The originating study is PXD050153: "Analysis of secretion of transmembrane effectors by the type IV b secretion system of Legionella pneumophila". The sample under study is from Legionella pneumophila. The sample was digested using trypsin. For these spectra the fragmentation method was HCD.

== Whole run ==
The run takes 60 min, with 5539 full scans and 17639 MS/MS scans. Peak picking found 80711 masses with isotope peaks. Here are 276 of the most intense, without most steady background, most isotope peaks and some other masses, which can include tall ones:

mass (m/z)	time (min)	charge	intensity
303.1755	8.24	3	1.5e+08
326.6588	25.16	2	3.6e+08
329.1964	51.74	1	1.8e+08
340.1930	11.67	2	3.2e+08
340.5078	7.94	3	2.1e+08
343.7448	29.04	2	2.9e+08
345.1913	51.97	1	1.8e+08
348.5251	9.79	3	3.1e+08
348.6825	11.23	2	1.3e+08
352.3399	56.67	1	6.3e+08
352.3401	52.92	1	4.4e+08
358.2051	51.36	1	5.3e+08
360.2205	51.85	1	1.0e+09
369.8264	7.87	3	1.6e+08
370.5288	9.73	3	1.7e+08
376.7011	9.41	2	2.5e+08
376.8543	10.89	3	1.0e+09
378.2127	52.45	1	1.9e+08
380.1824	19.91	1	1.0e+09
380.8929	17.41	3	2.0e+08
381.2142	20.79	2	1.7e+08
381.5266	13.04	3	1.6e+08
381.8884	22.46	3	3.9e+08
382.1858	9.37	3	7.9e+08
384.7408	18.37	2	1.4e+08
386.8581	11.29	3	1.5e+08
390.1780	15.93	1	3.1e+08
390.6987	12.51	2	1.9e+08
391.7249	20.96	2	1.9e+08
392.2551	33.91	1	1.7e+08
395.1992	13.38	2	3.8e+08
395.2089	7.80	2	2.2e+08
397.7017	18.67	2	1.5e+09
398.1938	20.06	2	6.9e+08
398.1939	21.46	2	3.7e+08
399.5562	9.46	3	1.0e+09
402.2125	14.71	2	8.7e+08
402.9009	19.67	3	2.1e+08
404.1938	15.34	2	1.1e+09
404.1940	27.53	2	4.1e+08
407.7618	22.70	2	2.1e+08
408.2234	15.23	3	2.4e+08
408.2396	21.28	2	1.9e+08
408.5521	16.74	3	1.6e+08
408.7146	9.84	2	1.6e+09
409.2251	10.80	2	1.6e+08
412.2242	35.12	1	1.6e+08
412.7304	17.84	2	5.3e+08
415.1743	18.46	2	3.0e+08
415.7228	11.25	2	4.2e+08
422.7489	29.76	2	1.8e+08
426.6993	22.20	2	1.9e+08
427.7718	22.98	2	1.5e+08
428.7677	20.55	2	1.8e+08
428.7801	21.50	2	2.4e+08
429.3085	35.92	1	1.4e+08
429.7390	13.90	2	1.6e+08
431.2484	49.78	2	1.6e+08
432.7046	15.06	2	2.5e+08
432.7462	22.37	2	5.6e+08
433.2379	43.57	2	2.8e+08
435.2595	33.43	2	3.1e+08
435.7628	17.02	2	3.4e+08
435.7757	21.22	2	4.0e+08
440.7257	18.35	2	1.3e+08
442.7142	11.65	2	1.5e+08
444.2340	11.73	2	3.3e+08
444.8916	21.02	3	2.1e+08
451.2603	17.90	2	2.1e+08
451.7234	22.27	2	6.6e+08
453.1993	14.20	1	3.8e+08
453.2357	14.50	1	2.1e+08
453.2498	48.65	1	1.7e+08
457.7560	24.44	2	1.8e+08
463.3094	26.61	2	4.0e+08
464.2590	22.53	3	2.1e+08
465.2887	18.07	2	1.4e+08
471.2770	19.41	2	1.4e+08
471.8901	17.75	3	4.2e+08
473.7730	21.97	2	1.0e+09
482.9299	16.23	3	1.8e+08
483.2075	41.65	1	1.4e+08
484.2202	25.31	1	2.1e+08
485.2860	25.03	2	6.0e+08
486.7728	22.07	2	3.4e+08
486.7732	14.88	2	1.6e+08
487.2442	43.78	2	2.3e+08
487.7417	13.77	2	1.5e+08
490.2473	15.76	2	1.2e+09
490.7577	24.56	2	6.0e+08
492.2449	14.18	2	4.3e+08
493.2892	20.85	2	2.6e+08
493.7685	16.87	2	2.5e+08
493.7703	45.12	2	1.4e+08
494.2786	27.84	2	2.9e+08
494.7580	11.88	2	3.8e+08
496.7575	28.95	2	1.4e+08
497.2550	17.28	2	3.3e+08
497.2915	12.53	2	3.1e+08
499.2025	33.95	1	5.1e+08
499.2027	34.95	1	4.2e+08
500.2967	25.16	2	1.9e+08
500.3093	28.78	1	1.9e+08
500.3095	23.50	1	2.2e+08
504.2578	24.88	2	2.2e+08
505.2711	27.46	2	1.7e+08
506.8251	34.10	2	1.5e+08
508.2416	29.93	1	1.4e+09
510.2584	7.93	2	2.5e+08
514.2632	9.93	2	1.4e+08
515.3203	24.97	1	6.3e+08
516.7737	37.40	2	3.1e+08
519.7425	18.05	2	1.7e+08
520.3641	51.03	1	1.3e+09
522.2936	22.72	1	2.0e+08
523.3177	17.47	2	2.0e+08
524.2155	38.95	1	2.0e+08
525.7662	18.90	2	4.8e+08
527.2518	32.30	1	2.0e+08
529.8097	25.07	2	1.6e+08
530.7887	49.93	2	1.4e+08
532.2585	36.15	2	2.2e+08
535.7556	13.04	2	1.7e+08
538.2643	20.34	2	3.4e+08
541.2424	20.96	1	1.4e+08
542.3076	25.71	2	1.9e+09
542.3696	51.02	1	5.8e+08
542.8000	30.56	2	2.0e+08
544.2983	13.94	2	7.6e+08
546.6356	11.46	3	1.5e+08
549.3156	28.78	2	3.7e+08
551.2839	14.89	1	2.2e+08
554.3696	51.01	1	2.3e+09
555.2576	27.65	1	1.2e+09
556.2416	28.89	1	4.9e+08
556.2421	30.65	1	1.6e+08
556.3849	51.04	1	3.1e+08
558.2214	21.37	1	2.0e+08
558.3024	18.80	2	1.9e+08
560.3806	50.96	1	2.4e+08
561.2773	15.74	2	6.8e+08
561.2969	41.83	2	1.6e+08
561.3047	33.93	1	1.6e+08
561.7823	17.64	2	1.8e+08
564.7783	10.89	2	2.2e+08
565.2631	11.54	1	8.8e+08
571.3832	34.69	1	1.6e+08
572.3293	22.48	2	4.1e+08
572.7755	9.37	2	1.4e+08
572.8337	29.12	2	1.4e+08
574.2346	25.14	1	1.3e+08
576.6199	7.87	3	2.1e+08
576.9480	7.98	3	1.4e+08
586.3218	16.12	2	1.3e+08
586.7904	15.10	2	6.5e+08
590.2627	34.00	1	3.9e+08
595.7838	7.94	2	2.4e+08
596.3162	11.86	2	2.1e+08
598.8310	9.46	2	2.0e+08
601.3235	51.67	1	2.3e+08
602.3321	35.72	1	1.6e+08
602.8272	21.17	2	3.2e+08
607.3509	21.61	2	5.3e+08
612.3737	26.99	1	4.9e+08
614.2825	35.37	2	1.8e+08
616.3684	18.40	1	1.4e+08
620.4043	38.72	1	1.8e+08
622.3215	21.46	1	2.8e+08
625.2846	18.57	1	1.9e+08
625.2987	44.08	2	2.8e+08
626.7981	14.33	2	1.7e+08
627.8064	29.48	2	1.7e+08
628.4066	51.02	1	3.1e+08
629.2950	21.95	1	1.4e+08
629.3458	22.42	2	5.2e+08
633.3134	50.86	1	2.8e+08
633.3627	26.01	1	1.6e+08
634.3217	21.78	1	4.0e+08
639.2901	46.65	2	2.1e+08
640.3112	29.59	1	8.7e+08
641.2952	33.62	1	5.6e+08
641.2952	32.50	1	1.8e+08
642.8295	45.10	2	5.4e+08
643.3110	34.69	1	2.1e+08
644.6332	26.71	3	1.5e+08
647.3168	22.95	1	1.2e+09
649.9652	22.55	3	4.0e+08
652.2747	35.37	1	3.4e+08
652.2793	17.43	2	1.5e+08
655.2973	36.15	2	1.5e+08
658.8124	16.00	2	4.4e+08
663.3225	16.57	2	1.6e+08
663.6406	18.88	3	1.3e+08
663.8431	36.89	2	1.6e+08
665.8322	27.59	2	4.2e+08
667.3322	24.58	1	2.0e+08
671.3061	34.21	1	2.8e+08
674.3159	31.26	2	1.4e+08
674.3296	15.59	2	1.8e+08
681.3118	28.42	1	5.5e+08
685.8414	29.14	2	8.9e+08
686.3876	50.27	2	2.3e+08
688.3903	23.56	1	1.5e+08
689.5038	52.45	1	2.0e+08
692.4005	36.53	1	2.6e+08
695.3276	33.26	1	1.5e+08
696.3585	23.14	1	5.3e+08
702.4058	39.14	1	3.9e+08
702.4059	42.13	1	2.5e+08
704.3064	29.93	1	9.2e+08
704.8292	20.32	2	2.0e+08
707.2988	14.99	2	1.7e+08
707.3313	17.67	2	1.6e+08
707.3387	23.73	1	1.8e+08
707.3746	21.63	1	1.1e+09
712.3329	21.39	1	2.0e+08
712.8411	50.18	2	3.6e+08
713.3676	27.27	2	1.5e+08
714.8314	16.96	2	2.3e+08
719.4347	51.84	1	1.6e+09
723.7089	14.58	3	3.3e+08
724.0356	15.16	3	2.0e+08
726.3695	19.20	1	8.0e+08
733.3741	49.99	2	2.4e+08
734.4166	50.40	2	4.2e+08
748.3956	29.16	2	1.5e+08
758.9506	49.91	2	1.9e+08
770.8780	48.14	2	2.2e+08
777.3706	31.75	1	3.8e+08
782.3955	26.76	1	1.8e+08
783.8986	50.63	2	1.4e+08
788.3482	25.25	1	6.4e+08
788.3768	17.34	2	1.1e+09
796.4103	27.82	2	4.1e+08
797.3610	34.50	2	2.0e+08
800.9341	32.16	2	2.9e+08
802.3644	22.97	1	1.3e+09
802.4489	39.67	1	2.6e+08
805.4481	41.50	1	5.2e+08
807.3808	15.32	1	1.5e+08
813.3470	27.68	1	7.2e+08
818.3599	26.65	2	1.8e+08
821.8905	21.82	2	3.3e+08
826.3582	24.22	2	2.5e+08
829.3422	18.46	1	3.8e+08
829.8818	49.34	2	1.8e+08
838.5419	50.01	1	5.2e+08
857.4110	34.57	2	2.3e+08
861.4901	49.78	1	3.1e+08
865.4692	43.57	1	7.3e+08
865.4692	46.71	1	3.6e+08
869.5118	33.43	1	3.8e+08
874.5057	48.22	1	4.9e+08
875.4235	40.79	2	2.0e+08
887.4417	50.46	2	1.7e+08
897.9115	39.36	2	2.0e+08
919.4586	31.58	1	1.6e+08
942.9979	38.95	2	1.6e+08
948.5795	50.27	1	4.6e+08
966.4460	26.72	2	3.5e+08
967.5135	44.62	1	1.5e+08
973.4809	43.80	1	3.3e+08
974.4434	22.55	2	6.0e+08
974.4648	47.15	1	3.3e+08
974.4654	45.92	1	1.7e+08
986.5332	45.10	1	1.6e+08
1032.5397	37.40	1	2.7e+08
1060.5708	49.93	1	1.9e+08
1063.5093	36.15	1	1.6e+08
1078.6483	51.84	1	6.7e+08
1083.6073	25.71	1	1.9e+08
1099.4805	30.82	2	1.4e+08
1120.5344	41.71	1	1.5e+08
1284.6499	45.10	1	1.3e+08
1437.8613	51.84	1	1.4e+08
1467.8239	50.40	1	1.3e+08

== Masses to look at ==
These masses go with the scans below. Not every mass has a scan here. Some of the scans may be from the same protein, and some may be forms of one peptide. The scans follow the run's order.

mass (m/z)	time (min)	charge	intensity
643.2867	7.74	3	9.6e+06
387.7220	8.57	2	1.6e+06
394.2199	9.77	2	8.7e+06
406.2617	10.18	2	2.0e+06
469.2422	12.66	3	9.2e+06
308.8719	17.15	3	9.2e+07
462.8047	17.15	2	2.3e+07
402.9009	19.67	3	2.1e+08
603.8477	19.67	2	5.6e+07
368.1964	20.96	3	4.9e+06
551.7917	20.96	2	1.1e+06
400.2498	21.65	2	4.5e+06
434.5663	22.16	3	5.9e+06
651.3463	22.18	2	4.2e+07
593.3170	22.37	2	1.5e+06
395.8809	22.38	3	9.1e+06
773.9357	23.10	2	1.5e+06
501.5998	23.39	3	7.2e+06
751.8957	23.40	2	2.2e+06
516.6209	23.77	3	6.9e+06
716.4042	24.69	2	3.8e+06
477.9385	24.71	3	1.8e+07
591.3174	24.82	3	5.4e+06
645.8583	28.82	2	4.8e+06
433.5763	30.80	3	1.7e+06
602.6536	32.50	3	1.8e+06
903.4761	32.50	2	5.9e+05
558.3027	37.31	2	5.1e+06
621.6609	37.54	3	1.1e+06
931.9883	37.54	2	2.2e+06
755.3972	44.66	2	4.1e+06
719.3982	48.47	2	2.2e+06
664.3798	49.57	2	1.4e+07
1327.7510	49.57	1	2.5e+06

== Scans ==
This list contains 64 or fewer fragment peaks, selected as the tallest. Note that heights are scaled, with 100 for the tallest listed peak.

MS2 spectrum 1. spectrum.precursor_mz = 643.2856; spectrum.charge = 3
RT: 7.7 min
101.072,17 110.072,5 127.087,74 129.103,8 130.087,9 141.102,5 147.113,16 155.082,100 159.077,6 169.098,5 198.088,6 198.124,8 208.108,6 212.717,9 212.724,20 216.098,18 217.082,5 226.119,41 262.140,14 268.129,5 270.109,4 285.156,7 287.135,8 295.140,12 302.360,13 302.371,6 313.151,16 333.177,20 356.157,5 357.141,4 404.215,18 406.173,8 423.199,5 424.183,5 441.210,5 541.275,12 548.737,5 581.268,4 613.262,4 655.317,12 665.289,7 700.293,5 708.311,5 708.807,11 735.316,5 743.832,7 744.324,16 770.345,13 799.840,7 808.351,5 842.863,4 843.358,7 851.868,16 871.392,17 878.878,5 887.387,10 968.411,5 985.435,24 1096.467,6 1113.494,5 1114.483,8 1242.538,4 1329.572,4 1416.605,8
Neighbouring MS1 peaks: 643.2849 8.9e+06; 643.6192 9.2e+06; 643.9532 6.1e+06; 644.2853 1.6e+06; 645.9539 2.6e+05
Call: GPASQASSQ(deam)QNTDNHAADK [70%]; GPASQASSQQ(deam)NTDNHAADK [30%]
The fragments leave the site open.
Assigned peaks (top candidate): {"imm(Q)": 101.07, "imm(H)": 110.07, "a2": 127.09, "y1-H2O": 129.10, "y1-NH3": 130.09, "internal-PA-CO": 141.10, "y1": 147.11, "b2": 155.08, "internal-AS": 159.08, "internal-PA": 169.10, "internal-SQ-H2O": 198.09, "a3": 198.12, "b3-H2O": 208.11, "internal-SQ": 216.10, "internal-SQ(deam)": 217.08, "b3": 226.12, "y2": 262.14, "a4": 285.16, "internal-ASQ": 287.14, "b4-H2O": 295.14, "b4": 313.15, "y3": 333.18, "y4": 404.22, "b5-H2O": 423.20, "b5-NH3": 424.18, "b5": 441.21, "y5": 541.28, "y10-NH3 2+": 548.74, "b7-H2O": 581.27, "y11-NH3 2+": 613.26, "y6": 655.32, "y12 2+": 665.29, "y13-NH3 2+": 700.29, "y13 2+": 708.81, "y14-H2O 2+": 735.32, "y14 2+": 744.32, "y7": 770.35, "y15-NH3 2+": 799.84, "y15 2+": 808.35, "y16-H2O 2+": 842.86, "y16-NH3 2+": 843.36, "y16 2+": 851.87, "y8": 871.39, "y17-NH3 2+": 878.88, "y17 2+": 887.39, "y9-NH3": 968.41, "y9": 985.44, "y10-NH3": 1096.47, "y10": 1113.49, "y11": 1242.54, "y12": 1329.57, "y13": 1416.61}

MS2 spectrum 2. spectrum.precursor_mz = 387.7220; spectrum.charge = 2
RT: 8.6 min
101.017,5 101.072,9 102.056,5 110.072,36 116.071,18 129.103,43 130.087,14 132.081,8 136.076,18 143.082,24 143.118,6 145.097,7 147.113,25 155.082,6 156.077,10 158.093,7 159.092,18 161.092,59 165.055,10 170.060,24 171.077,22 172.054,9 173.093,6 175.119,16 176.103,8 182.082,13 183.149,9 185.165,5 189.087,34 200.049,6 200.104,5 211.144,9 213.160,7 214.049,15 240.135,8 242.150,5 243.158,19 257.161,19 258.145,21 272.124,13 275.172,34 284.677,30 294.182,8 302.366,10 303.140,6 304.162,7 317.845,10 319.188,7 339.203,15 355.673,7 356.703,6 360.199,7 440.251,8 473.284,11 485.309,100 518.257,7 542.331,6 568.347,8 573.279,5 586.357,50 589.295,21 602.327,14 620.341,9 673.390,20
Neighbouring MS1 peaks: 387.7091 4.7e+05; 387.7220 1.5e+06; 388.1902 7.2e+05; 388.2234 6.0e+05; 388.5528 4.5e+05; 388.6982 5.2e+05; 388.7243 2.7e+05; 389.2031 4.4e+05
Call: TSTPIQK [90%]
Assigned peaks: {"imm(Q)": 101.07, "y1-H2O": 129.10, "y1-NH3": 130.09, "y1": 147.11, "a2": 161.09, "b2-H2O": 171.08, "internal-PI-CO": 183.15, "b2": 189.09, "internal-PI": 211.14, "internal-IQ": 242.15, "y4 2+": 243.16, "y2-H2O": 257.16, "y2-NH3": 258.15, "b3-H2O": 272.12, "y2": 275.17, "y5-H2O 2+": 284.68, "internal-PIQ": 339.20, "internal-TPIQ": 440.25, "y4": 485.31, "y5-H2O": 568.35, "y5": 586.36, "y6": 673.39}

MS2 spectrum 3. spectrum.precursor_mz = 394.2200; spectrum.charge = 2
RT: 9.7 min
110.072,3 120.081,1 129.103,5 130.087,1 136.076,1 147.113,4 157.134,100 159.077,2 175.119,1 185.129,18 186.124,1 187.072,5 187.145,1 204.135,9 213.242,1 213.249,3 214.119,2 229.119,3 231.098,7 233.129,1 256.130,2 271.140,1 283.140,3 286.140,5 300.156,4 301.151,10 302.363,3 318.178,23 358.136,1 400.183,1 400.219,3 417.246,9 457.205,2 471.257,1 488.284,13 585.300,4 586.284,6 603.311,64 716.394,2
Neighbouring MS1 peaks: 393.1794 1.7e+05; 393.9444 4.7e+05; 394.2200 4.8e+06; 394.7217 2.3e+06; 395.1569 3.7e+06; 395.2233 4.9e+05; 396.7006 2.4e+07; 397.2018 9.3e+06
Call: AIDAVNGK [99%]
Assigned peaks: {"y1-H2O": 129.10, "y1-NH3": 130.09, "y1": 147.11, "a2": 157.13, "internal-DA-CO": 159.08, "b2": 185.13, "y2-H2O": 186.12, "internal-DA": 187.07, "y2": 204.14, "internal-VN": 214.12, "internal-ID": 229.12, "internal-VNG": 271.14, "internal-DAV": 286.14, "b3": 300.16, "y3-NH3": 301.15, "y3": 318.18, "internal-DAVN": 400.18, "y4-NH3": 400.22, "y4": 417.25, "y5-NH3": 471.26, "y5": 488.28, "y6-H2O": 585.30, "y6-NH3": 586.28, "y6": 603.31, "y7": 716.39}

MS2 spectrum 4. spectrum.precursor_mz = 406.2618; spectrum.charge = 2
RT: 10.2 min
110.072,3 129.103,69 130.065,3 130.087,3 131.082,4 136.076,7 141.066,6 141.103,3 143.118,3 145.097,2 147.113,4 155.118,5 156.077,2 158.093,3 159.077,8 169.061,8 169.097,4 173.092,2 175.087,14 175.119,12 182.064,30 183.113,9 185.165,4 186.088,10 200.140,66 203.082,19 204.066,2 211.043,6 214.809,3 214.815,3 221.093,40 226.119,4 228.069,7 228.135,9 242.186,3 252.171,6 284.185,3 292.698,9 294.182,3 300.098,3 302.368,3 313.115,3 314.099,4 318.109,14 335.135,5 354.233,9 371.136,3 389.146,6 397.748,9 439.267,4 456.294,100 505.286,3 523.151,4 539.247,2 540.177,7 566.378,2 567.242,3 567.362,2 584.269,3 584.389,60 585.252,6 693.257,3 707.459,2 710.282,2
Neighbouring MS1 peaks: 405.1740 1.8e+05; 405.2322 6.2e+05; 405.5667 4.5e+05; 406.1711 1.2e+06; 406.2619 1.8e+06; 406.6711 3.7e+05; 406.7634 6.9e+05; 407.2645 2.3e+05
Call: NIKPAIR [80%]
Assigned peaks: {"internal-PA-CO": 141.10, "y1-NH3": 158.09, "internal-PA": 169.10, "y1": 175.12, "a2": 200.14, "b2": 228.14, "internal-IK": 242.19, "y5-NH3 2+": 284.19, "y5 2+": 292.70, "parent-NH3 2+": 397.75, "y4-NH3": 439.27, "y4": 456.29, "y5-NH3": 567.36, "y5": 584.39}

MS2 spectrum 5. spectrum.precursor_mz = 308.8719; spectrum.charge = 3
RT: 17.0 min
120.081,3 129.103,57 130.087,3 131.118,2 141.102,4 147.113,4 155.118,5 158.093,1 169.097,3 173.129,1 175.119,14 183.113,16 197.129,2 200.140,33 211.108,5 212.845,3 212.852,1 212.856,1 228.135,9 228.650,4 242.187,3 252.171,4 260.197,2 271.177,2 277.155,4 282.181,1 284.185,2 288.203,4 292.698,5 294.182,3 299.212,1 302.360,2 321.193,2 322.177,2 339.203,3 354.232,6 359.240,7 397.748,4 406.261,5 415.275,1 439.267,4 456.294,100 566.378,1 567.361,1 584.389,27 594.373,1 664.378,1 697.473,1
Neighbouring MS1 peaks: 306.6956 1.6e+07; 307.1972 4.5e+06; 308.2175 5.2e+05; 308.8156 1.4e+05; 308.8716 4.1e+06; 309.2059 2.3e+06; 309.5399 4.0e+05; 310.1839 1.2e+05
Call: LNIKPAIR [99%]
Assigned peaks: {"internal-PA-CO": 141.10, "y1-NH3": 158.09, "internal-PA": 169.10, "y1": 175.12, "a2": 200.14, "b2-NH3": 211.11, "b2": 228.14, "y4 2+": 228.65, "internal-IK": 242.19, "y2-NH3": 271.18, "internal-PAI": 282.18, "y5-NH3 2+": 284.19, "y2": 288.20, "y5 2+": 292.70, "y3": 359.24, "y7-NH3 2+": 397.75, "y7 2+": 406.26, "y4-NH3": 439.27, "y4": 456.29, "y5-NH3": 567.36, "y5": 584.39, "y6": 697.47}

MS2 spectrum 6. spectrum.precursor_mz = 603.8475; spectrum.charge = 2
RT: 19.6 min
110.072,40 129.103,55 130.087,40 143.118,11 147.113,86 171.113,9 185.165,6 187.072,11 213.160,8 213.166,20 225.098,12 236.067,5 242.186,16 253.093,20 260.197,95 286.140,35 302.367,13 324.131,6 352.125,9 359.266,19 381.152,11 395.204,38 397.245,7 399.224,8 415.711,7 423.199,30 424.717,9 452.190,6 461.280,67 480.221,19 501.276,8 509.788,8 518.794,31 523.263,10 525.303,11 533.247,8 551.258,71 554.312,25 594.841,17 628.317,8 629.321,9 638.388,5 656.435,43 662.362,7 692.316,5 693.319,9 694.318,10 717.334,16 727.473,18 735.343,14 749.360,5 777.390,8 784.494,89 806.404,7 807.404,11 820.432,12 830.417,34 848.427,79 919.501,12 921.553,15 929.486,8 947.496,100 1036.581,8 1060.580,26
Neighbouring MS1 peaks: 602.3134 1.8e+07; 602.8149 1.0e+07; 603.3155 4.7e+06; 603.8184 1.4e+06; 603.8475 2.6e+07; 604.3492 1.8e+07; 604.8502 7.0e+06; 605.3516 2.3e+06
Call: VADHGAPSLVLK [99%]
Assigned peaks: {"imm(H)": 110.07, "y1-H2O": 129.10, "y1-NH3": 130.09, "a2": 143.12, "y1": 147.11, "b2": 171.11, "internal-LV-CO": 185.17, "internal-AD": 187.07, "internal-LV": 213.16, "internal-DH-CO": 225.10, "y2-H2O": 242.19, "internal-DH": 253.09, "y2": 260.20, "b3": 286.14, "internal-ADH": 324.13, "y3": 359.27, "internal-ADHG": 381.15, "a4": 395.20, "internal-PSLV": 397.25, "b9-H2O 2+": 415.71, "b4": 423.20, "b9 2+": 424.72, "y9 2+": 461.28, "b5": 480.22, "y10-H2O 2+": 509.79, "y10 2+": 518.79, "a6": 523.26, "b6-H2O": 533.25, "b6": 551.26, "y11 2+": 554.31, "parent-H2O 2+": 594.84, "y6": 656.44, "b8-H2O": 717.33, "y7": 727.47, "b8": 735.34, "y8": 784.49, "a9": 820.43, "b9-H2O": 830.42, "b9": 848.43, "a10": 919.50, "y9": 921.55, "b10-H2O": 929.49, "b10": 947.50, "y10": 1036.58, "b11": 1060.58}

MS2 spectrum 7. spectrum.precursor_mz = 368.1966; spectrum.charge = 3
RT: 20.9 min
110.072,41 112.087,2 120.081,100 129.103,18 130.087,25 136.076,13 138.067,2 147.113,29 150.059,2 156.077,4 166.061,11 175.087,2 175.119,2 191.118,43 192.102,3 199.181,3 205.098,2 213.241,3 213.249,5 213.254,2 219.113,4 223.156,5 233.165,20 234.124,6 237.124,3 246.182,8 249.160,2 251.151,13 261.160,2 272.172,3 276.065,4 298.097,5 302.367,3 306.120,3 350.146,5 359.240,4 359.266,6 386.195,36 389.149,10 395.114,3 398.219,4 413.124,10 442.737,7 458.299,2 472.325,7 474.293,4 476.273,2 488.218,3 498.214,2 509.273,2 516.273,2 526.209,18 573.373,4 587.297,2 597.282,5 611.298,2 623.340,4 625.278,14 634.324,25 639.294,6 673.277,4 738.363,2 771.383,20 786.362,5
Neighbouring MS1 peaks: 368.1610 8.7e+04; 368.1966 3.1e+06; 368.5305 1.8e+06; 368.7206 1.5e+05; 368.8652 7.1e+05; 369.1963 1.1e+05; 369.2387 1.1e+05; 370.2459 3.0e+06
Call: AFIHC(cam)DLVK [99%]
Assigned peaks: {"imm(H)": 110.07, "imm(F)": 120.08, "y1-H2O": 129.10, "y1-NH3": 130.09, "y1": 147.11, "a2": 191.12, "b2": 219.11, "internal-IH-CO": 223.16, "internal-FI-CO": 233.17, "y2": 246.18, "internal-IH": 251.15, "internal-FI": 261.16, "internal-C(cam)D": 276.07, "internal-HC(cam)": 298.10, "y3": 359.27, "y6 2+": 386.20, "internal-C(cam)DL": 389.15, "internal-FIH": 398.22, "internal-HC(cam)D": 413.12, "y7 2+": 442.74, "y4": 474.29, "internal-C(cam)DLV": 488.22, "y8 2+": 516.27, "internal-IHC(cam)D": 526.21, "y5": 634.32, "y6": 771.38}

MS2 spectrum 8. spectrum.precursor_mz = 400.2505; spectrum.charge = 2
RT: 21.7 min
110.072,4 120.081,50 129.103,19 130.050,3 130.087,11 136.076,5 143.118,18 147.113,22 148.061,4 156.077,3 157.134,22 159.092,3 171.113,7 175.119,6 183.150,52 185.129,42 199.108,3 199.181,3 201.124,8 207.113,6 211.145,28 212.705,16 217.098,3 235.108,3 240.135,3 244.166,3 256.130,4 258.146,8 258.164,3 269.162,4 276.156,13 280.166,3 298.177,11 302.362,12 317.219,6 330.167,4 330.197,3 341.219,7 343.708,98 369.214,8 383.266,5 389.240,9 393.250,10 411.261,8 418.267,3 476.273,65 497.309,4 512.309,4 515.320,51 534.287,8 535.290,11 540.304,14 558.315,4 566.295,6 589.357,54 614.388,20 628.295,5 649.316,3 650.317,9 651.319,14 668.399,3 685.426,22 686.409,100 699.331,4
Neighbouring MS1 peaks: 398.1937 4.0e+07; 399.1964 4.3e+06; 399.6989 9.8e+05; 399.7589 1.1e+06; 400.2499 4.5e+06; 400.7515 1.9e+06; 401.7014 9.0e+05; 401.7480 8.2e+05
Call: IPISLEK [99%]
Assigned peaks: {"y1-H2O": 129.10, "y1-NH3": 130.09, "y1": 147.11, "a2": 183.15, "internal-IS": 201.12, "b2": 211.15, "y2-H2O": 258.15, "y2": 276.16, "internal-PIS-H2O": 280.17, "internal-PIS": 298.18, "internal-SLE": 330.17, "y6 2+": 343.71, "a4": 383.27, "y3": 389.24, "b4-H2O": 393.25, "b4": 411.26, "y4": 476.27, "internal-PISLE": 540.30, "y5": 589.36, "y6-H2O": 668.40, "y6": 686.41}

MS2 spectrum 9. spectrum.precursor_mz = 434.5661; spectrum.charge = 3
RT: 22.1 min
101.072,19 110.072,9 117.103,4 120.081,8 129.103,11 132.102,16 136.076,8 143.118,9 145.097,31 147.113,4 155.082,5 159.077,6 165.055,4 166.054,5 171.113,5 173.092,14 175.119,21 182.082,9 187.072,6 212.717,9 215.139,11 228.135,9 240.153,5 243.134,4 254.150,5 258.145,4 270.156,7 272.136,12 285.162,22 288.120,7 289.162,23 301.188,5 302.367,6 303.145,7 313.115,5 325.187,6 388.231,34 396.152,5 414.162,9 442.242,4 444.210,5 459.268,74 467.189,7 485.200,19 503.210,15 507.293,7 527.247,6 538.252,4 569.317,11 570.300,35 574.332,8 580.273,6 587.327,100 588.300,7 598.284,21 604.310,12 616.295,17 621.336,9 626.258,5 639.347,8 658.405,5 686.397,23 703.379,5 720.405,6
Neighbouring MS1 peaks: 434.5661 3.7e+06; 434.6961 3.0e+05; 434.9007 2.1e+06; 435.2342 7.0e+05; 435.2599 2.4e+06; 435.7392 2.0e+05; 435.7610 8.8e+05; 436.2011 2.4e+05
Call: TADASGLVQAVNR [99%]
Assigned peaks: {"imm(Q)": 101.07, "internal-GL-CO": 143.12, "a2": 145.10, "b2-H2O": 155.08, "internal-AS": 159.08, "internal-GL": 171.11, "b2": 173.09, "y1": 175.12, "internal-AD": 187.07, "internal-VQ": 228.14, "internal-SGL": 258.15, "y2-NH3": 272.14, "b3": 288.12, "y2": 289.16, "y3": 388.23, "y4-NH3": 442.24, "y4": 459.27, "b6-H2O": 485.20, "b6": 503.21, "y5-NH3": 570.30, "y5": 587.33, "a7": 588.30, "b7-H2O": 598.28, "b7": 616.30, "y6": 686.40}

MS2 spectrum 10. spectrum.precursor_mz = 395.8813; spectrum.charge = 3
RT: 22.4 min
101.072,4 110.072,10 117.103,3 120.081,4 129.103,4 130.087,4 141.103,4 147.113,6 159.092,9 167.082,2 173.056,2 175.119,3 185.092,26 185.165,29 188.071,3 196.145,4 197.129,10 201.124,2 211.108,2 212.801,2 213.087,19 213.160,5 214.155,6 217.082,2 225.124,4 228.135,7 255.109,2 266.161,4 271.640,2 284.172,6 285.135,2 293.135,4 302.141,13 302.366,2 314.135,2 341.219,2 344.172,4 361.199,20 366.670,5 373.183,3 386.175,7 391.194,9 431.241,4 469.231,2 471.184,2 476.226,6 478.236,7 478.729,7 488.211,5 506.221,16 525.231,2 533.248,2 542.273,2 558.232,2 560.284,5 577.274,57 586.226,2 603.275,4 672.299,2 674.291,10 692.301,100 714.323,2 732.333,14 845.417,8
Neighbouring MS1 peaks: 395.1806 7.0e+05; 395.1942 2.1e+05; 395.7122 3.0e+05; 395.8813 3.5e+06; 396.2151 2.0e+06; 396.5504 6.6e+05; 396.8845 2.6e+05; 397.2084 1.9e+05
Call: LVQLGDEFHK [99%]
Assigned peaks: {"imm(Q)": 101.07, "imm(H)": 110.07, "imm(F)": 120.08, "y1-H2O": 129.10, "y1-NH3": 130.09, "y1": 147.11, "a2": 185.17, "b2": 213.16, "y2-H2O": 266.16, "y4-H2O 2+": 271.64, "y2": 284.17, "b3": 341.22, "y6 2+": 366.67, "y3": 431.24, "y8-H2O 2+": 478.24, "y8-NH3 2+": 478.73, "y4-H2O": 542.27, "y4": 560.28, "y6-H2O": 714.32, "y6": 732.33, "y7": 845.42}

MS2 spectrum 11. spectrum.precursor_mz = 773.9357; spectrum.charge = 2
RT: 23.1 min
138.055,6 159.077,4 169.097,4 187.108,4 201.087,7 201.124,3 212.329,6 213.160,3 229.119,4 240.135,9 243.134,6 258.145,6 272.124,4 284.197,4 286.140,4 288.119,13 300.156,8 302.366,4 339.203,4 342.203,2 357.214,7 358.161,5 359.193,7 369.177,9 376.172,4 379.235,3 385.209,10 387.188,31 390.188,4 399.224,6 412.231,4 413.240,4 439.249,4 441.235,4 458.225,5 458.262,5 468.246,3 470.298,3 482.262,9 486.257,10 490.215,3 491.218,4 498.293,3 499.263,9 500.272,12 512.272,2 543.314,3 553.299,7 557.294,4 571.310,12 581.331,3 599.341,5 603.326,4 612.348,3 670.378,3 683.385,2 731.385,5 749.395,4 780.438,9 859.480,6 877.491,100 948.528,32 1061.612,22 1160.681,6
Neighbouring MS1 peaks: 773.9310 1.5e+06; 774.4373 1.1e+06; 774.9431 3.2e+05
Call: VSAEVLAPPAISHQK [60%]; VSAEVLAPPALSHQK [35%]
Mass alone cannot separate the I and L versions.
Assigned peaks (top candidate): {"internal-SA": 159.08, "b2-H2O": 169.10, "b2": 187.11, "internal-AE": 201.09, "internal-IS": 201.12, "internal-VL": 213.16, "internal-EV": 229.12, "b3-H2O": 240.14, "b3": 258.15, "internal-VLA": 284.20, "internal-SAE": 288.12, "internal-AEV": 300.16, "internal-EVL": 342.20, "a4": 359.19, "b4-H2O": 369.18, "internal-LAPP": 379.24, "b4": 387.19, "y3": 412.23, "internal-AEVL": 413.24, "y8 2+": 439.25, "a5": 458.26, "b5-H2O": 468.25, "b5": 486.26, "y4": 499.26, "b6-H2O": 581.33, "b6": 599.34, "internal-PPAISH": 603.33, "y5": 612.35, "b7": 670.38, "y6": 683.39, "y7": 780.44, "y8-H2O": 859.48, "y8": 877.49, "y9": 948.53, "y10": 1061.61, "y11": 1160.68}

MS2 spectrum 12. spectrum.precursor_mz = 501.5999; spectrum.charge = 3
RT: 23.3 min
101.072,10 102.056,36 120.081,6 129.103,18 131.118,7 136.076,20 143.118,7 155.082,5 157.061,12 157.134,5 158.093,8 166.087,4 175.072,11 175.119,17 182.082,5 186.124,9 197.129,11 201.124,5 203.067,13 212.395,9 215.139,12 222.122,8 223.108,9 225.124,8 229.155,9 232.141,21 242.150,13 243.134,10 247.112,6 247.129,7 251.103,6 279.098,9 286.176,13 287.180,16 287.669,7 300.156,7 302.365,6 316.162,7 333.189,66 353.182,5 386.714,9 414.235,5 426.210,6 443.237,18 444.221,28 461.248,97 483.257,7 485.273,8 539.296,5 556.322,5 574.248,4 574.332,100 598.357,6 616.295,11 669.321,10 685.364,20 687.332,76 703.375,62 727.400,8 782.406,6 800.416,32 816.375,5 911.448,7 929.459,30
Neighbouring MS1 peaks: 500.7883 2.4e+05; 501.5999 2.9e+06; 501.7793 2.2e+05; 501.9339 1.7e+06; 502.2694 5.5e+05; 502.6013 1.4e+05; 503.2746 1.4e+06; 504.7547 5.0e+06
Call: SDGKLDALELQTGR [99%]
Assigned peaks: {"imm(Q)": 101.07, "imm(E)": 102.06, "y1-NH3": 158.09, "a2": 175.07, "y1": 175.12, "internal-GK": 186.12, "b2": 203.07, "internal-LE-CO": 215.14, "y4-H2O 2+": 222.12, "internal-LE-H2O": 225.12, "y2": 232.14, "internal-LQ": 242.15, "internal-LE": 243.13, "y5 2+": 287.67, "internal-LDA": 300.16, "y3-NH3": 316.16, "y3": 333.19, "internal-DGKL": 414.24, "y4-H2O": 443.24, "y4-NH3": 444.22, "y4": 461.25, "b5-H2O": 483.26, "y5-H2O": 556.32, "y5": 574.33, "b6": 616.30, "b7-H2O": 669.32, "y6-H2O": 685.36, "b7": 687.33, "y6": 703.38, "b8-H2O": 782.41, "b8": 800.42, "b9-H2O": 911.45, "b9": 929.46}

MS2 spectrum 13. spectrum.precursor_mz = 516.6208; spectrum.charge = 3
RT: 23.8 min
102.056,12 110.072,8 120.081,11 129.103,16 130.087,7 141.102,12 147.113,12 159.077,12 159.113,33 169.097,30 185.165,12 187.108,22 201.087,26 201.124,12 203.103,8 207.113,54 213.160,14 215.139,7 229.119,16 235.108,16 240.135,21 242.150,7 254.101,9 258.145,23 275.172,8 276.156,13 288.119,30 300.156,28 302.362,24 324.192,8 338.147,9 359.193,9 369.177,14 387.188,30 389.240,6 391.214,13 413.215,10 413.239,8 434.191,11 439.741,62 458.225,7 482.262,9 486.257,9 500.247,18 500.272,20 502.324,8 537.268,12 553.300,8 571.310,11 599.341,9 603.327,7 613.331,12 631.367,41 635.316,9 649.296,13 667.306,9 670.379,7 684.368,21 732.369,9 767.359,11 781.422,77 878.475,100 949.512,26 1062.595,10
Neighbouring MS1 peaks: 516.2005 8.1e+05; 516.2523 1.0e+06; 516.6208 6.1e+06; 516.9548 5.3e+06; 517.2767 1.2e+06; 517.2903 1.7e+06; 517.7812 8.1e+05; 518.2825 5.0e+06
Call: VSAEVLAPPAISHQ(deam)K [50%]; VSAEVLAPPALSHQ(deam)K [50%]
Mass alone cannot separate the I and L versions.
Assigned peaks (top candidate): {"imm(E)": 102.06, "imm(H)": 110.07, "y1-H2O": 129.10, "y1-NH3": 130.09, "y1": 147.11, "internal-SA": 159.08, "a2": 159.11, "b2-H2O": 169.10, "internal-VL-CO": 185.17, "b2": 187.11, "internal-AE": 201.09, "internal-IS": 201.12, "y3 2+": 207.11, "internal-VL": 213.16, "internal-EV": 229.12, "b3-H2O": 240.14, "b3": 258.15, "y2": 276.16, "internal-SAE": 288.12, "internal-AEV": 300.16, "a4": 359.19, "b4-H2O": 369.18, "b4": 387.19, "y7 2+": 391.21, "y3": 413.22, "internal-AEVL": 413.24, "y8 2+": 439.74, "b5": 486.26, "y4": 500.25, "b6": 599.34, "internal-PPAISH": 603.33, "y5": 613.33, "internal-PAISHQ(deam)": 635.32, "b7": 670.38, "y6": 684.37, "y7": 781.42, "y8": 878.48, "y9": 949.51, "y10": 1062.60}

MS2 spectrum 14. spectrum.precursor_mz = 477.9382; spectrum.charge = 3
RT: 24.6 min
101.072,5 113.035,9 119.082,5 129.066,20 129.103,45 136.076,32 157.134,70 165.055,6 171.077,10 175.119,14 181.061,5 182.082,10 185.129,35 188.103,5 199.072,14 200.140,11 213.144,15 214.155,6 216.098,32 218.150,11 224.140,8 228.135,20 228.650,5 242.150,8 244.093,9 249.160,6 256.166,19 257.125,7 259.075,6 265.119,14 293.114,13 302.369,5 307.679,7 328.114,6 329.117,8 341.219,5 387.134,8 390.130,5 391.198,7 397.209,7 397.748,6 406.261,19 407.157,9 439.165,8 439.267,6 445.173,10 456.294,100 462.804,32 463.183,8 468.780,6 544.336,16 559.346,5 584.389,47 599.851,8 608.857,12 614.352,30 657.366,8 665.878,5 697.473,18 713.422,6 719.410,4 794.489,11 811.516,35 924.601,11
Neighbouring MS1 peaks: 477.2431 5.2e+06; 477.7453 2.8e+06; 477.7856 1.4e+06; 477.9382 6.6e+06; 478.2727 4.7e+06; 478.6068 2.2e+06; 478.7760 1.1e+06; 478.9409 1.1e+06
Relative to scan 5, this peptide measures about 507.20 Da heavier. Shared peaks include scan 5's y1, y4, y4 2+, y5, y6 and y7 2+.
Call: TNEYLNIKPAIR [99%]
Assigned peaks: {"imm(Y)": 136.08, "internal-AI-CO": 157.13, "y1": 175.12, "internal-AI": 185.13, "a2": 188.10, "b2-NH3": 199.07, "internal-LN-CO": 200.14, "b2": 216.10, "internal-LN": 228.14, "y4 2+": 228.65, "internal-NE": 244.09, "internal-EY-CO": 265.12, "internal-EY": 293.11, "b3-NH3": 328.11, "internal-LNI": 341.22, "internal-YLN": 391.20, "y7-NH3 2+": 397.75, "y7 2+": 406.26, "internal-NEY": 407.16, "y4-NH3": 439.27, "y4": 456.29, "y8 2+": 462.80, "y9 2+": 544.34, "y5": 584.39, "y10-H2O 2+": 599.85, "y10 2+": 608.86, "y11-NH3 2+": 657.37, "y11 2+": 665.88, "y6": 697.47, "y7-NH3": 794.49, "y7": 811.52, "y8": 924.60}

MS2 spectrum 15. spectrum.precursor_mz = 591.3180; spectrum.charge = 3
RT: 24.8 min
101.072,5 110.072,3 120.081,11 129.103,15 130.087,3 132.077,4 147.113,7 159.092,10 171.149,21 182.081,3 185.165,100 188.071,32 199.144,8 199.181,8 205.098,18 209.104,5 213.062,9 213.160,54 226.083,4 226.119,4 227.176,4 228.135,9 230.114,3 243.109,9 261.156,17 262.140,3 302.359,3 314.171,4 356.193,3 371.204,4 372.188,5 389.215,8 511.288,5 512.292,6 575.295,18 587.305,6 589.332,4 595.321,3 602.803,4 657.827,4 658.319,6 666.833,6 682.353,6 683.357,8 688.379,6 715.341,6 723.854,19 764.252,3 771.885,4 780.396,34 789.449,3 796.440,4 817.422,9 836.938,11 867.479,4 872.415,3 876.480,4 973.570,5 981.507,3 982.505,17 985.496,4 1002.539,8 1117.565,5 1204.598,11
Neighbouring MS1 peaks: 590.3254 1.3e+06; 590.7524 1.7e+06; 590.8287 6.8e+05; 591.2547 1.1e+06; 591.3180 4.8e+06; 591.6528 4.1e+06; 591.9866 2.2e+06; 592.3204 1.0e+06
Call: VLLNQSDGKEIWQNK [99%]
Assigned peaks: {"imm(Q)": 101.07, "y1-H2O": 129.10, "y1-NH3": 130.09, "y1": 147.11, "imm(W)": 159.09, "a2": 185.17, "internal-LL-CO": 199.18, "b2": 213.16, "internal-LL": 227.18, "internal-LN": 228.14, "internal-NQ": 243.11, "y2": 261.16, "internal-LNQ": 356.19, "y3-H2O": 371.20, "y3-NH3": 372.19, "y3": 389.22, "y4": 575.30, "y10 2+": 602.80, "y11-H2O 2+": 657.83, "y11-NH3 2+": 658.32, "y11 2+": 666.83, "b12-H2O 2+": 683.36, "y5": 688.38, "y12-NH3 2+": 715.34, "y12 2+": 723.85, "y13-NH3 2+": 771.89, "y13 2+": 780.40, "y6": 817.42, "y14 2+": 836.94, "y8": 1002.54, "y9": 1117.57, "y10": 1204.60}

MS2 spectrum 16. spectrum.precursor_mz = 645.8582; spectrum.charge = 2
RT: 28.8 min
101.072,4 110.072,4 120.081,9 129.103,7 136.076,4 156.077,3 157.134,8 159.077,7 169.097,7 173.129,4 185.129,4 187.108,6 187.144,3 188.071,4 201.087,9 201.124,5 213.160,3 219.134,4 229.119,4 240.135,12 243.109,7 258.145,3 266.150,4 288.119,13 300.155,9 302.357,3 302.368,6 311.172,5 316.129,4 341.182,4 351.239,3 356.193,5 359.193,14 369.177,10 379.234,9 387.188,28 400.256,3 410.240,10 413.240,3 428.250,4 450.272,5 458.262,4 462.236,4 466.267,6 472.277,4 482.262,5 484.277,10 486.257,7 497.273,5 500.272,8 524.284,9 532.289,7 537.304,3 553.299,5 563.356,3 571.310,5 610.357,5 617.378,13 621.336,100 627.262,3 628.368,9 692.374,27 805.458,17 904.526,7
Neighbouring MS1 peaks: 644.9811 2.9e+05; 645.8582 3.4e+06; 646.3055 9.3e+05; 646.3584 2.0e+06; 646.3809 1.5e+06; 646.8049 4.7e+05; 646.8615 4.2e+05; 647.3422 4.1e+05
Call: VSAEVLAPPAISH [50%]; VSAEVLAPPALSH [50%]
Mass alone cannot separate the I and L versions.
Assigned peaks (top candidate): {"imm(H)": 110.07, "y1": 156.08, "internal-LA-CO": 157.13, "internal-SA": 159.08, "b2-H2O": 169.10, "internal-IS-CO": 173.13, "internal-LA": 185.13, "b2": 187.11, "internal-AE": 201.09, "internal-IS": 201.12, "internal-VL": 213.16, "internal-EV": 229.12, "b3-H2O": 240.14, "y2": 243.11, "b3": 258.15, "internal-APP": 266.15, "internal-SAE": 288.12, "internal-AEV": 300.16, "y6 2+": 311.17, "y3": 356.19, "a4": 359.19, "b4-H2O": 369.18, "internal-LAPP": 379.23, "b4": 387.19, "internal-AEVL": 413.24, "a5": 458.26, "internal-PPAIS": 466.27, "b5": 486.26, "y5": 524.28, "y6": 621.34, "y7": 692.37, "y8": 805.46, "y9": 904.53}

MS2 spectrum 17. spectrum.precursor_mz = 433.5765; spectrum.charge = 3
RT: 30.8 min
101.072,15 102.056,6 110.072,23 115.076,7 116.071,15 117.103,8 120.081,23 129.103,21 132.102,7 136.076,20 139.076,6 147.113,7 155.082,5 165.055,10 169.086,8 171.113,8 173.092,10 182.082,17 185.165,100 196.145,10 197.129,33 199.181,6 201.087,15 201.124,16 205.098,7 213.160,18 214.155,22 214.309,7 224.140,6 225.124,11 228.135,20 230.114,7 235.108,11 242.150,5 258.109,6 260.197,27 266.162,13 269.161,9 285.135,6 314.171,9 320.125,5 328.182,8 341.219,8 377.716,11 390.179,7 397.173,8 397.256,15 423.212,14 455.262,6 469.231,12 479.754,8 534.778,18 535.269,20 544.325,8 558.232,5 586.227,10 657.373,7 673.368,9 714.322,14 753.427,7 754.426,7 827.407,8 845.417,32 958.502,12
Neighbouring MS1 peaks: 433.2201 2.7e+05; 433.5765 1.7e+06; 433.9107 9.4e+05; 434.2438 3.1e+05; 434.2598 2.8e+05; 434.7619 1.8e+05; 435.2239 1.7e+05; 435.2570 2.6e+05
Compared with scan 10, this peptide measures about 113.09 Da heavier. The peaks in common include scan 10's b2 and b3. Moved by the same mass: that scan's y1 to 260.20 (y2 here), y2 to 397.26 (y3 here), y3 to 544.33 (y4 here), y4 to 673.37 (y5 here), y6 to 845.42 (y7 here).
Call: LVQLGDEFHKL [99%]
Assigned peaks: {"imm(Q)": 101.07, "imm(E)": 102.06, "imm(H)": 110.07, "imm(F)": 120.08, "y1": 132.10, "internal-LG": 171.11, "a2": 185.17, "b2": 213.16, "internal-QL-CO": 214.16, "internal-VQ": 228.14, "internal-QL": 242.15, "y2": 260.20, "internal-HK": 266.16, "internal-FH": 285.14, "y5-H2O 2+": 328.18, "b3": 341.22, "y3": 397.26, "y7 2+": 423.21, "y8 2+": 479.75, "y9-H2O 2+": 534.78, "y9-NH3 2+": 535.27, "y4": 544.33, "y5": 673.37, "y7-H2O": 827.41, "y7": 845.42, "y8": 958.50}

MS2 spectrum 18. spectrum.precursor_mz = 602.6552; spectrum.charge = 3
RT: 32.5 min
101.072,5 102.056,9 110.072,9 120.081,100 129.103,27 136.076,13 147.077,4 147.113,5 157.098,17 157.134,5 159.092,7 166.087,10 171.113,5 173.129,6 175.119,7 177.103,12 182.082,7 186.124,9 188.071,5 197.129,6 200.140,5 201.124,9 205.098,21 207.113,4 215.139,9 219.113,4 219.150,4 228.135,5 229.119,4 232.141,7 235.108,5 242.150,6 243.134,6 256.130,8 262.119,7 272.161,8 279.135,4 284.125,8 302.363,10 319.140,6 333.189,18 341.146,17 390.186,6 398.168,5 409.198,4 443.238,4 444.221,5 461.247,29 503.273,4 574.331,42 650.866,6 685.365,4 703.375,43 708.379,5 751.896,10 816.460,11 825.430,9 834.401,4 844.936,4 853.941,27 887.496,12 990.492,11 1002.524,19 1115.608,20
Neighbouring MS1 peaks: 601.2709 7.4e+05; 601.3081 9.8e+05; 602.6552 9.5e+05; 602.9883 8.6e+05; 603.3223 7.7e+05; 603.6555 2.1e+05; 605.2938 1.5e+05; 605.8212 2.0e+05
Relative to scan 12, this peptide measures about 303.17 Da heavier. Shared peaks include scan 12's y1, y2, y3, y4, y5 and y6. Moved by the same mass: that scan's b7 to 990.49 (b10 here).
Call: VGFSDGKLDALELQTGR [99%]
Assigned peaks: {"imm(Q)": 101.07, "imm(E)": 102.06, "imm(F)": 120.08, "a2": 129.10, "b2": 157.10, "y1": 175.12, "internal-GF-CO": 177.10, "internal-GK": 186.12, "internal-LD-CO": 201.12, "internal-GF": 205.10, "internal-FS-CO": 207.11, "internal-LE-CO": 215.14, "internal-LD": 229.12, "y2": 232.14, "internal-FS": 235.11, "internal-LQ": 242.15, "internal-LE": 243.13, "y3": 333.19, "y4-H2O": 443.24, "y4-NH3": 444.22, "y4": 461.25, "y5": 574.33, "y12 2+": 650.87, "y6-H2O": 685.37, "y6": 703.38, "y13 2+": 708.38, "y14 2+": 751.90, "y7": 816.46, "y15 2+": 825.43, "y16-H2O 2+": 844.94, "y16 2+": 853.94, "y8": 887.50, "b10": 990.49, "y9": 1002.52, "y10": 1115.61}

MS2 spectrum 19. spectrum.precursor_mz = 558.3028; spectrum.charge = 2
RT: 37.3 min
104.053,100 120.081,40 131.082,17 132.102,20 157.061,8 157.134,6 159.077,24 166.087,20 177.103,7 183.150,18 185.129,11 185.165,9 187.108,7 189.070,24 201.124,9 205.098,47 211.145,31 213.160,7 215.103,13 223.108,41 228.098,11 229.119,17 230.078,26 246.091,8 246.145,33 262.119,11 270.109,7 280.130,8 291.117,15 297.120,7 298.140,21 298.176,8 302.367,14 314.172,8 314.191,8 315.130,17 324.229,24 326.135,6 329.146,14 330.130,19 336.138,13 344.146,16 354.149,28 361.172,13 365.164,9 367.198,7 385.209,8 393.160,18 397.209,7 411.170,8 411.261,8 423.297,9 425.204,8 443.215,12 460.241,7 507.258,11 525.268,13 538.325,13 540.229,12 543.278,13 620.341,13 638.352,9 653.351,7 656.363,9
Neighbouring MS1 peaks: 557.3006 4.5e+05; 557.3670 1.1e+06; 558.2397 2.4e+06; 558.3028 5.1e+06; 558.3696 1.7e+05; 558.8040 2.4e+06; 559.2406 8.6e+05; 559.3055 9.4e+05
Call: ASSSPIIVDNL [99%]
Assigned peaks: {"a2": 131.08, "y1": 132.10, "b2": 159.08, "b3-H2O": 228.10, "y2-NH3": 229.12, "y2": 246.15, "internal-SPI": 298.18, "b4-H2O": 315.13, "internal-PII": 324.23, "internal-VDN": 329.15, "y3-NH3": 344.15, "y3": 361.17, "internal-SSPI": 385.21, "internal-SPII": 411.26, "internal-PIIV": 423.30, "y4-NH3": 443.22, "y4": 460.24, "b6-H2O": 525.27, "internal-PIIVD": 538.33, "b6": 543.28, "b7-H2O": 638.35, "b7": 656.36}

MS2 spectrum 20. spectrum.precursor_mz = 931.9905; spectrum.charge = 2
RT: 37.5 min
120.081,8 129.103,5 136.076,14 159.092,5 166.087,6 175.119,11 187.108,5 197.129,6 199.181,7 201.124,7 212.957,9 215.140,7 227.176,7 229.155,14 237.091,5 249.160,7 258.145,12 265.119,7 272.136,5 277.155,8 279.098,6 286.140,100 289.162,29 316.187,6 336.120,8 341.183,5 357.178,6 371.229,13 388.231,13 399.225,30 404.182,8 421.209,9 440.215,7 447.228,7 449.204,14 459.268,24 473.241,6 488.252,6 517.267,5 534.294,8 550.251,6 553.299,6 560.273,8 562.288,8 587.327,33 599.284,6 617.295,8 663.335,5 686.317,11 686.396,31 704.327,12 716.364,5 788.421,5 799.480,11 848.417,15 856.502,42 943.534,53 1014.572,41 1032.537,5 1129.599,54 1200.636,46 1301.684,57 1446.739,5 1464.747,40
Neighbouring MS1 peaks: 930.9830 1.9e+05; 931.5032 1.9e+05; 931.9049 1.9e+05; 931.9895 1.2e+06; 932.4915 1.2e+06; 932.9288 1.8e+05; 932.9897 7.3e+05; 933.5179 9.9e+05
Against scan 9, the neutral mass is about 561.29 Da heavier. The peaks in common include scan 9's y1, y2, y3, y4, y5 and y6.
Call: GDIIYTADASGLVQAVNR [99%]
Assigned peaks: {"imm(Y)": 136.08, "y1": 175.12, "internal-II-CO": 199.18, "internal-II": 227.18, "internal-IY-CO": 249.16, "a3": 258.15, "internal-YT": 265.12, "y2-NH3": 272.14, "internal-IY": 277.16, "b3": 286.14, "y2": 289.16, "a4": 371.23, "y3": 388.23, "b4": 399.23, "y4": 459.27, "a5": 534.29, "b5": 562.29, "y5": 587.33, "b6": 663.34, "y6": 686.40, "b7-H2O": 716.36, "y7": 799.48, "y8": 856.50, "y9": 943.53, "y10": 1014.57, "y11": 1129.60, "y12": 1200.64, "y13": 1301.68, "y14-H2O": 1446.74, "y14": 1464.75}

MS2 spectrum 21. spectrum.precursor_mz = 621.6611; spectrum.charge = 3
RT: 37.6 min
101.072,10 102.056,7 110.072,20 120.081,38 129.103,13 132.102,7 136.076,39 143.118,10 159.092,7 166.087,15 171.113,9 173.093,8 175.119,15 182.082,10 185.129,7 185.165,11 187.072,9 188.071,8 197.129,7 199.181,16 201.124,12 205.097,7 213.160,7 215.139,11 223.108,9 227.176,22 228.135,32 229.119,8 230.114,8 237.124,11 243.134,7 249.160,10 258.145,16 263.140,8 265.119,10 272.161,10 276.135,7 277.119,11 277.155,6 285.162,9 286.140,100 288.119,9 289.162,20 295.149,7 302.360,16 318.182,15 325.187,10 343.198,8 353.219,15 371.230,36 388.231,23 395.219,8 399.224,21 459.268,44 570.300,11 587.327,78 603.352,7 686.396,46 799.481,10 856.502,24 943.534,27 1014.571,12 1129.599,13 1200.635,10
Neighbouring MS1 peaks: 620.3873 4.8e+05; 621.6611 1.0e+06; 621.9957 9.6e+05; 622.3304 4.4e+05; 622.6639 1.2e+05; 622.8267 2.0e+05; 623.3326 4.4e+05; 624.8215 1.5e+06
The same neutral mass as scan 20, in a different charge state and at about the same time. Shared peaks include scan 20's y5, y6, y7, y8, y9, y10, y11 and y12.
Call: GDIIYTADASGLVQAVNR [99%]
Assigned peaks: {"imm(Q)": 101.07, "imm(Y)": 136.08, "internal-GL-CO": 143.12, "internal-GL": 171.11, "internal-TA": 173.09, "y1": 175.12, "internal-LV-CO": 185.17, "internal-AD": 187.07, "internal-II-CO": 199.18, "internal-DI-CO": 201.12, "internal-LV": 213.16, "internal-II": 227.18, "internal-VQ": 228.14, "internal-DI": 229.12, "internal-YT-CO": 237.12, "internal-IY-CO": 249.16, "a3": 258.15, "internal-YT": 265.12, "internal-IY": 277.16, "b3": 286.14, "internal-TAD": 288.12, "y2": 289.16, "a4": 371.23, "y3": 388.23, "b4": 399.22, "y4": 459.27, "y5-NH3": 570.30, "y5": 587.33, "y6": 686.40, "y7": 799.48, "y8": 856.50, "y9": 943.53, "y10": 1014.57, "y11": 1129.60, "y12": 1200.64}

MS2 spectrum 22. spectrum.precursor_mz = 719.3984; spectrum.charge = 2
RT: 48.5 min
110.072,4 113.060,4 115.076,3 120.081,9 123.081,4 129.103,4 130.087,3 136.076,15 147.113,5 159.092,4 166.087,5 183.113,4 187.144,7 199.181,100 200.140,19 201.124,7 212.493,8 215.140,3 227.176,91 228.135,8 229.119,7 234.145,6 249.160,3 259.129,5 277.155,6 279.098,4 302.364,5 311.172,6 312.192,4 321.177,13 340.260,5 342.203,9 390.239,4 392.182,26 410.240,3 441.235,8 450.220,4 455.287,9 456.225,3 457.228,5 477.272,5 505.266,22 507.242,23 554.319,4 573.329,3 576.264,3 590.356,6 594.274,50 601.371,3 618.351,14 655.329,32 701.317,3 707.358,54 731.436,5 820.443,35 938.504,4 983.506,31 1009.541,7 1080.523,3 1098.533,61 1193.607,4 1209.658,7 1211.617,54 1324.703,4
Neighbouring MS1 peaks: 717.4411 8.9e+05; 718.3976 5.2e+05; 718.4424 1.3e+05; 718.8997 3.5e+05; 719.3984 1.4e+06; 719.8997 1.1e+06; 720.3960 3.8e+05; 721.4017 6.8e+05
Call: LLIDYLLSGESSK [99%]
Assigned peaks: {"y1-H2O": 129.10, "y1-NH3": 130.09, "imm(Y)": 136.08, "y1": 147.11, "internal-LS-H2O": 183.11, "a2": 199.18, "internal-LS": 201.12, "b2": 227.18, "internal-ID": 229.12, "y2": 234.15, "internal-YL-CO": 249.16, "internal-YL": 277.16, "internal-DY": 279.10, "y3": 321.18, "b3": 340.26, "internal-LID": 342.20, "internal-YLL": 390.24, "internal-IDY": 392.18, "y4": 450.22, "b4": 455.29, "internal-YLLS": 477.27, "internal-LIDY": 505.27, "y5": 507.24, "y6-H2O": 576.26, "a5": 590.36, "y6": 594.27, "b5": 618.35, "y7": 707.36, "b6": 731.44, "y8": 820.44, "y9": 983.51, "y10-H2O": 1080.52, "y10": 1098.53, "y11-H2O": 1193.61, "y11": 1211.62, "y12": 1324.70}

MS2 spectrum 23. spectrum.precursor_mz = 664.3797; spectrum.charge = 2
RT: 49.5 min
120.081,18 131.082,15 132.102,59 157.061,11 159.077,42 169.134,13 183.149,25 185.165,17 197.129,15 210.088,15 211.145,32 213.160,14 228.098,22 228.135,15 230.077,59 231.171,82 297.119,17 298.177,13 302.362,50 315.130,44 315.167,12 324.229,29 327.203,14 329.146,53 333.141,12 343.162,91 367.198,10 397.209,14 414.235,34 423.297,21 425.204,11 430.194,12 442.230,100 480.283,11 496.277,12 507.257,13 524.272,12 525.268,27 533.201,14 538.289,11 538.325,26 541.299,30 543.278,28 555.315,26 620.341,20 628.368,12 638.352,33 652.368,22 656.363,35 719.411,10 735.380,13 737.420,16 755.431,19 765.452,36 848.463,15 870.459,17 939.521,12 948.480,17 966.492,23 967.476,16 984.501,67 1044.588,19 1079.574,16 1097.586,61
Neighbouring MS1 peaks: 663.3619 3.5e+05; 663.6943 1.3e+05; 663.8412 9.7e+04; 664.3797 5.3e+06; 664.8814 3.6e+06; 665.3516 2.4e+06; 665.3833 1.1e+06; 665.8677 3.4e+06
Relative to scan 19, this peptide measures about 212.15 Da heavier. Shared peaks include that scan's b2, b6, b7 and y1.
Call: ASSSPIIVDNLVL [99%]
Assigned peaks: {"a2": 131.08, "y1": 132.10, "b2": 159.08, "internal-PI-CO": 183.15, "internal-PI": 211.15, "y2-H2O": 213.16, "b3-H2O": 228.10, "internal-NL": 228.14, "internal-DN": 230.08, "y2": 231.17, "internal-SPI": 298.18, "b4-H2O": 315.13, "internal-PII": 324.23, "internal-NLV": 327.20, "internal-VDN": 329.15, "b4": 333.14, "internal-DNL": 343.16, "internal-PIIV": 423.30, "b5": 430.19, "internal-IVDN": 442.23, "b6-H2O": 525.27, "internal-PIIVD": 538.33, "b6": 543.28, "y5-H2O": 555.32, "a7": 628.37, "b7-H2O": 638.35, "internal-PIIVDN": 652.37, "b7": 656.36, "b8-H2O": 737.42, "b8": 755.43, "b9": 870.46, "b10-H2O": 966.49, "b10-NH3": 967.48, "b10": 984.50, "b11-H2O": 1079.57, "b11": 1097.59}

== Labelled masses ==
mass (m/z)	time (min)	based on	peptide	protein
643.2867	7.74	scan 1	GPASQASSQ(deam)QNTDNHAADK (site uncertain)	SPOR domain-containing protein (A0AAN5T0Z7)
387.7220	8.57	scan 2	TSTPIQK	SPOR domain-containing protein (A0AAN5T0Z7)
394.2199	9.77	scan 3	AIDAVNGK	bamB
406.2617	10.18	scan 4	NIKPAIR (uncertain)	bamB, if the peptide is right
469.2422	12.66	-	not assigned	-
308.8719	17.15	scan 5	LNIKPAIR	bamB
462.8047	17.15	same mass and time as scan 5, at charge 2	LNIKPAIR	bamB
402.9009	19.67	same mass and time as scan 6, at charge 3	VADHGAPSLVLK	bamB
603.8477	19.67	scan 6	VADHGAPSLVLK	bamB
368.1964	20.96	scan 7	AFIHC(cam)DLVK	dotZ
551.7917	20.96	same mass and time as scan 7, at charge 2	AFIHC(cam)DLVK	dotZ
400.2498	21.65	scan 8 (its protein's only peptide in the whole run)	IPISLEK	yceJ (rests on one peptide)
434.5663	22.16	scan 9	TADASGLVQAVNR	bamB
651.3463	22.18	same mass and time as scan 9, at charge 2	TADASGLVQAVNR	bamB
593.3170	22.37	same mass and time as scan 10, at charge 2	LVQLGDEFHK	dotZ
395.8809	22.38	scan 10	LVQLGDEFHK	dotZ
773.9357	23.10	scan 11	VSAEVLAPPAISHQK (I or L uncertain)	bamB
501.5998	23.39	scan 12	SDGKLDALELQTGR	bamB
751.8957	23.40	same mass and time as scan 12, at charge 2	SDGKLDALELQTGR	bamB
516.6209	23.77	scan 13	VSAEVLAPPAISHQ(deam)K (I or L uncertain)	bamB
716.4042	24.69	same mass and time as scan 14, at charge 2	TNEYLNIKPAIR	bamB
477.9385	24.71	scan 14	TNEYLNIKPAIR	bamB
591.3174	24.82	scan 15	VLLNQSDGKEIWQNK	bamB
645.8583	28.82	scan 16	VSAEVLAPPAISH (I or L uncertain)	bamB
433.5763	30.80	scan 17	LVQLGDEFHKL	dotZ
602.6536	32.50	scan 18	VGFSDGKLDALELQTGR	bamB
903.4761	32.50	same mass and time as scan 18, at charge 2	VGFSDGKLDALELQTGR	bamB
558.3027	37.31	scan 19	ASSSPIIVDNL	a variant or close relative of bamB
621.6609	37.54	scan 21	GDIIYTADASGLVQAVNR	a variant or close relative of bamB
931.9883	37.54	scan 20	GDIIYTADASGLVQAVNR	a variant or close relative of bamB
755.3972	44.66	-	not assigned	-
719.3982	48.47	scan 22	LLIDYLLSGESSK	dotZ
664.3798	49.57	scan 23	ASSSPIIVDNLVL	a variant or close relative of bamB
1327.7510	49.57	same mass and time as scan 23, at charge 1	ASSSPIIVDNLVL	a variant or close relative of bamB

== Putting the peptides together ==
- Scans 1 and 2: 2 peptides of SPOR domain-containing protein (JBJ86_09655, A0AAN5T0Z7). These scans cover residues 88-113 of its 232 residues.
- Scans 3, 5, 6, 9, 11, 12, 13, 14, 15, 16, 18, 19, 20, 21 and 23: 13 peptides of Outer membrane protein assembly factor BamB (bamB, Q5X521) or of its close relatives. Scan 4 may belong here too.
- Scans 7, 10, 17 and 22: 4 peptides of Type 4 apparatus protein DotZ (dotZ, Q5ZV91). These scans cover residues 79-91, 111-121 and 177-185 of its 294 residues.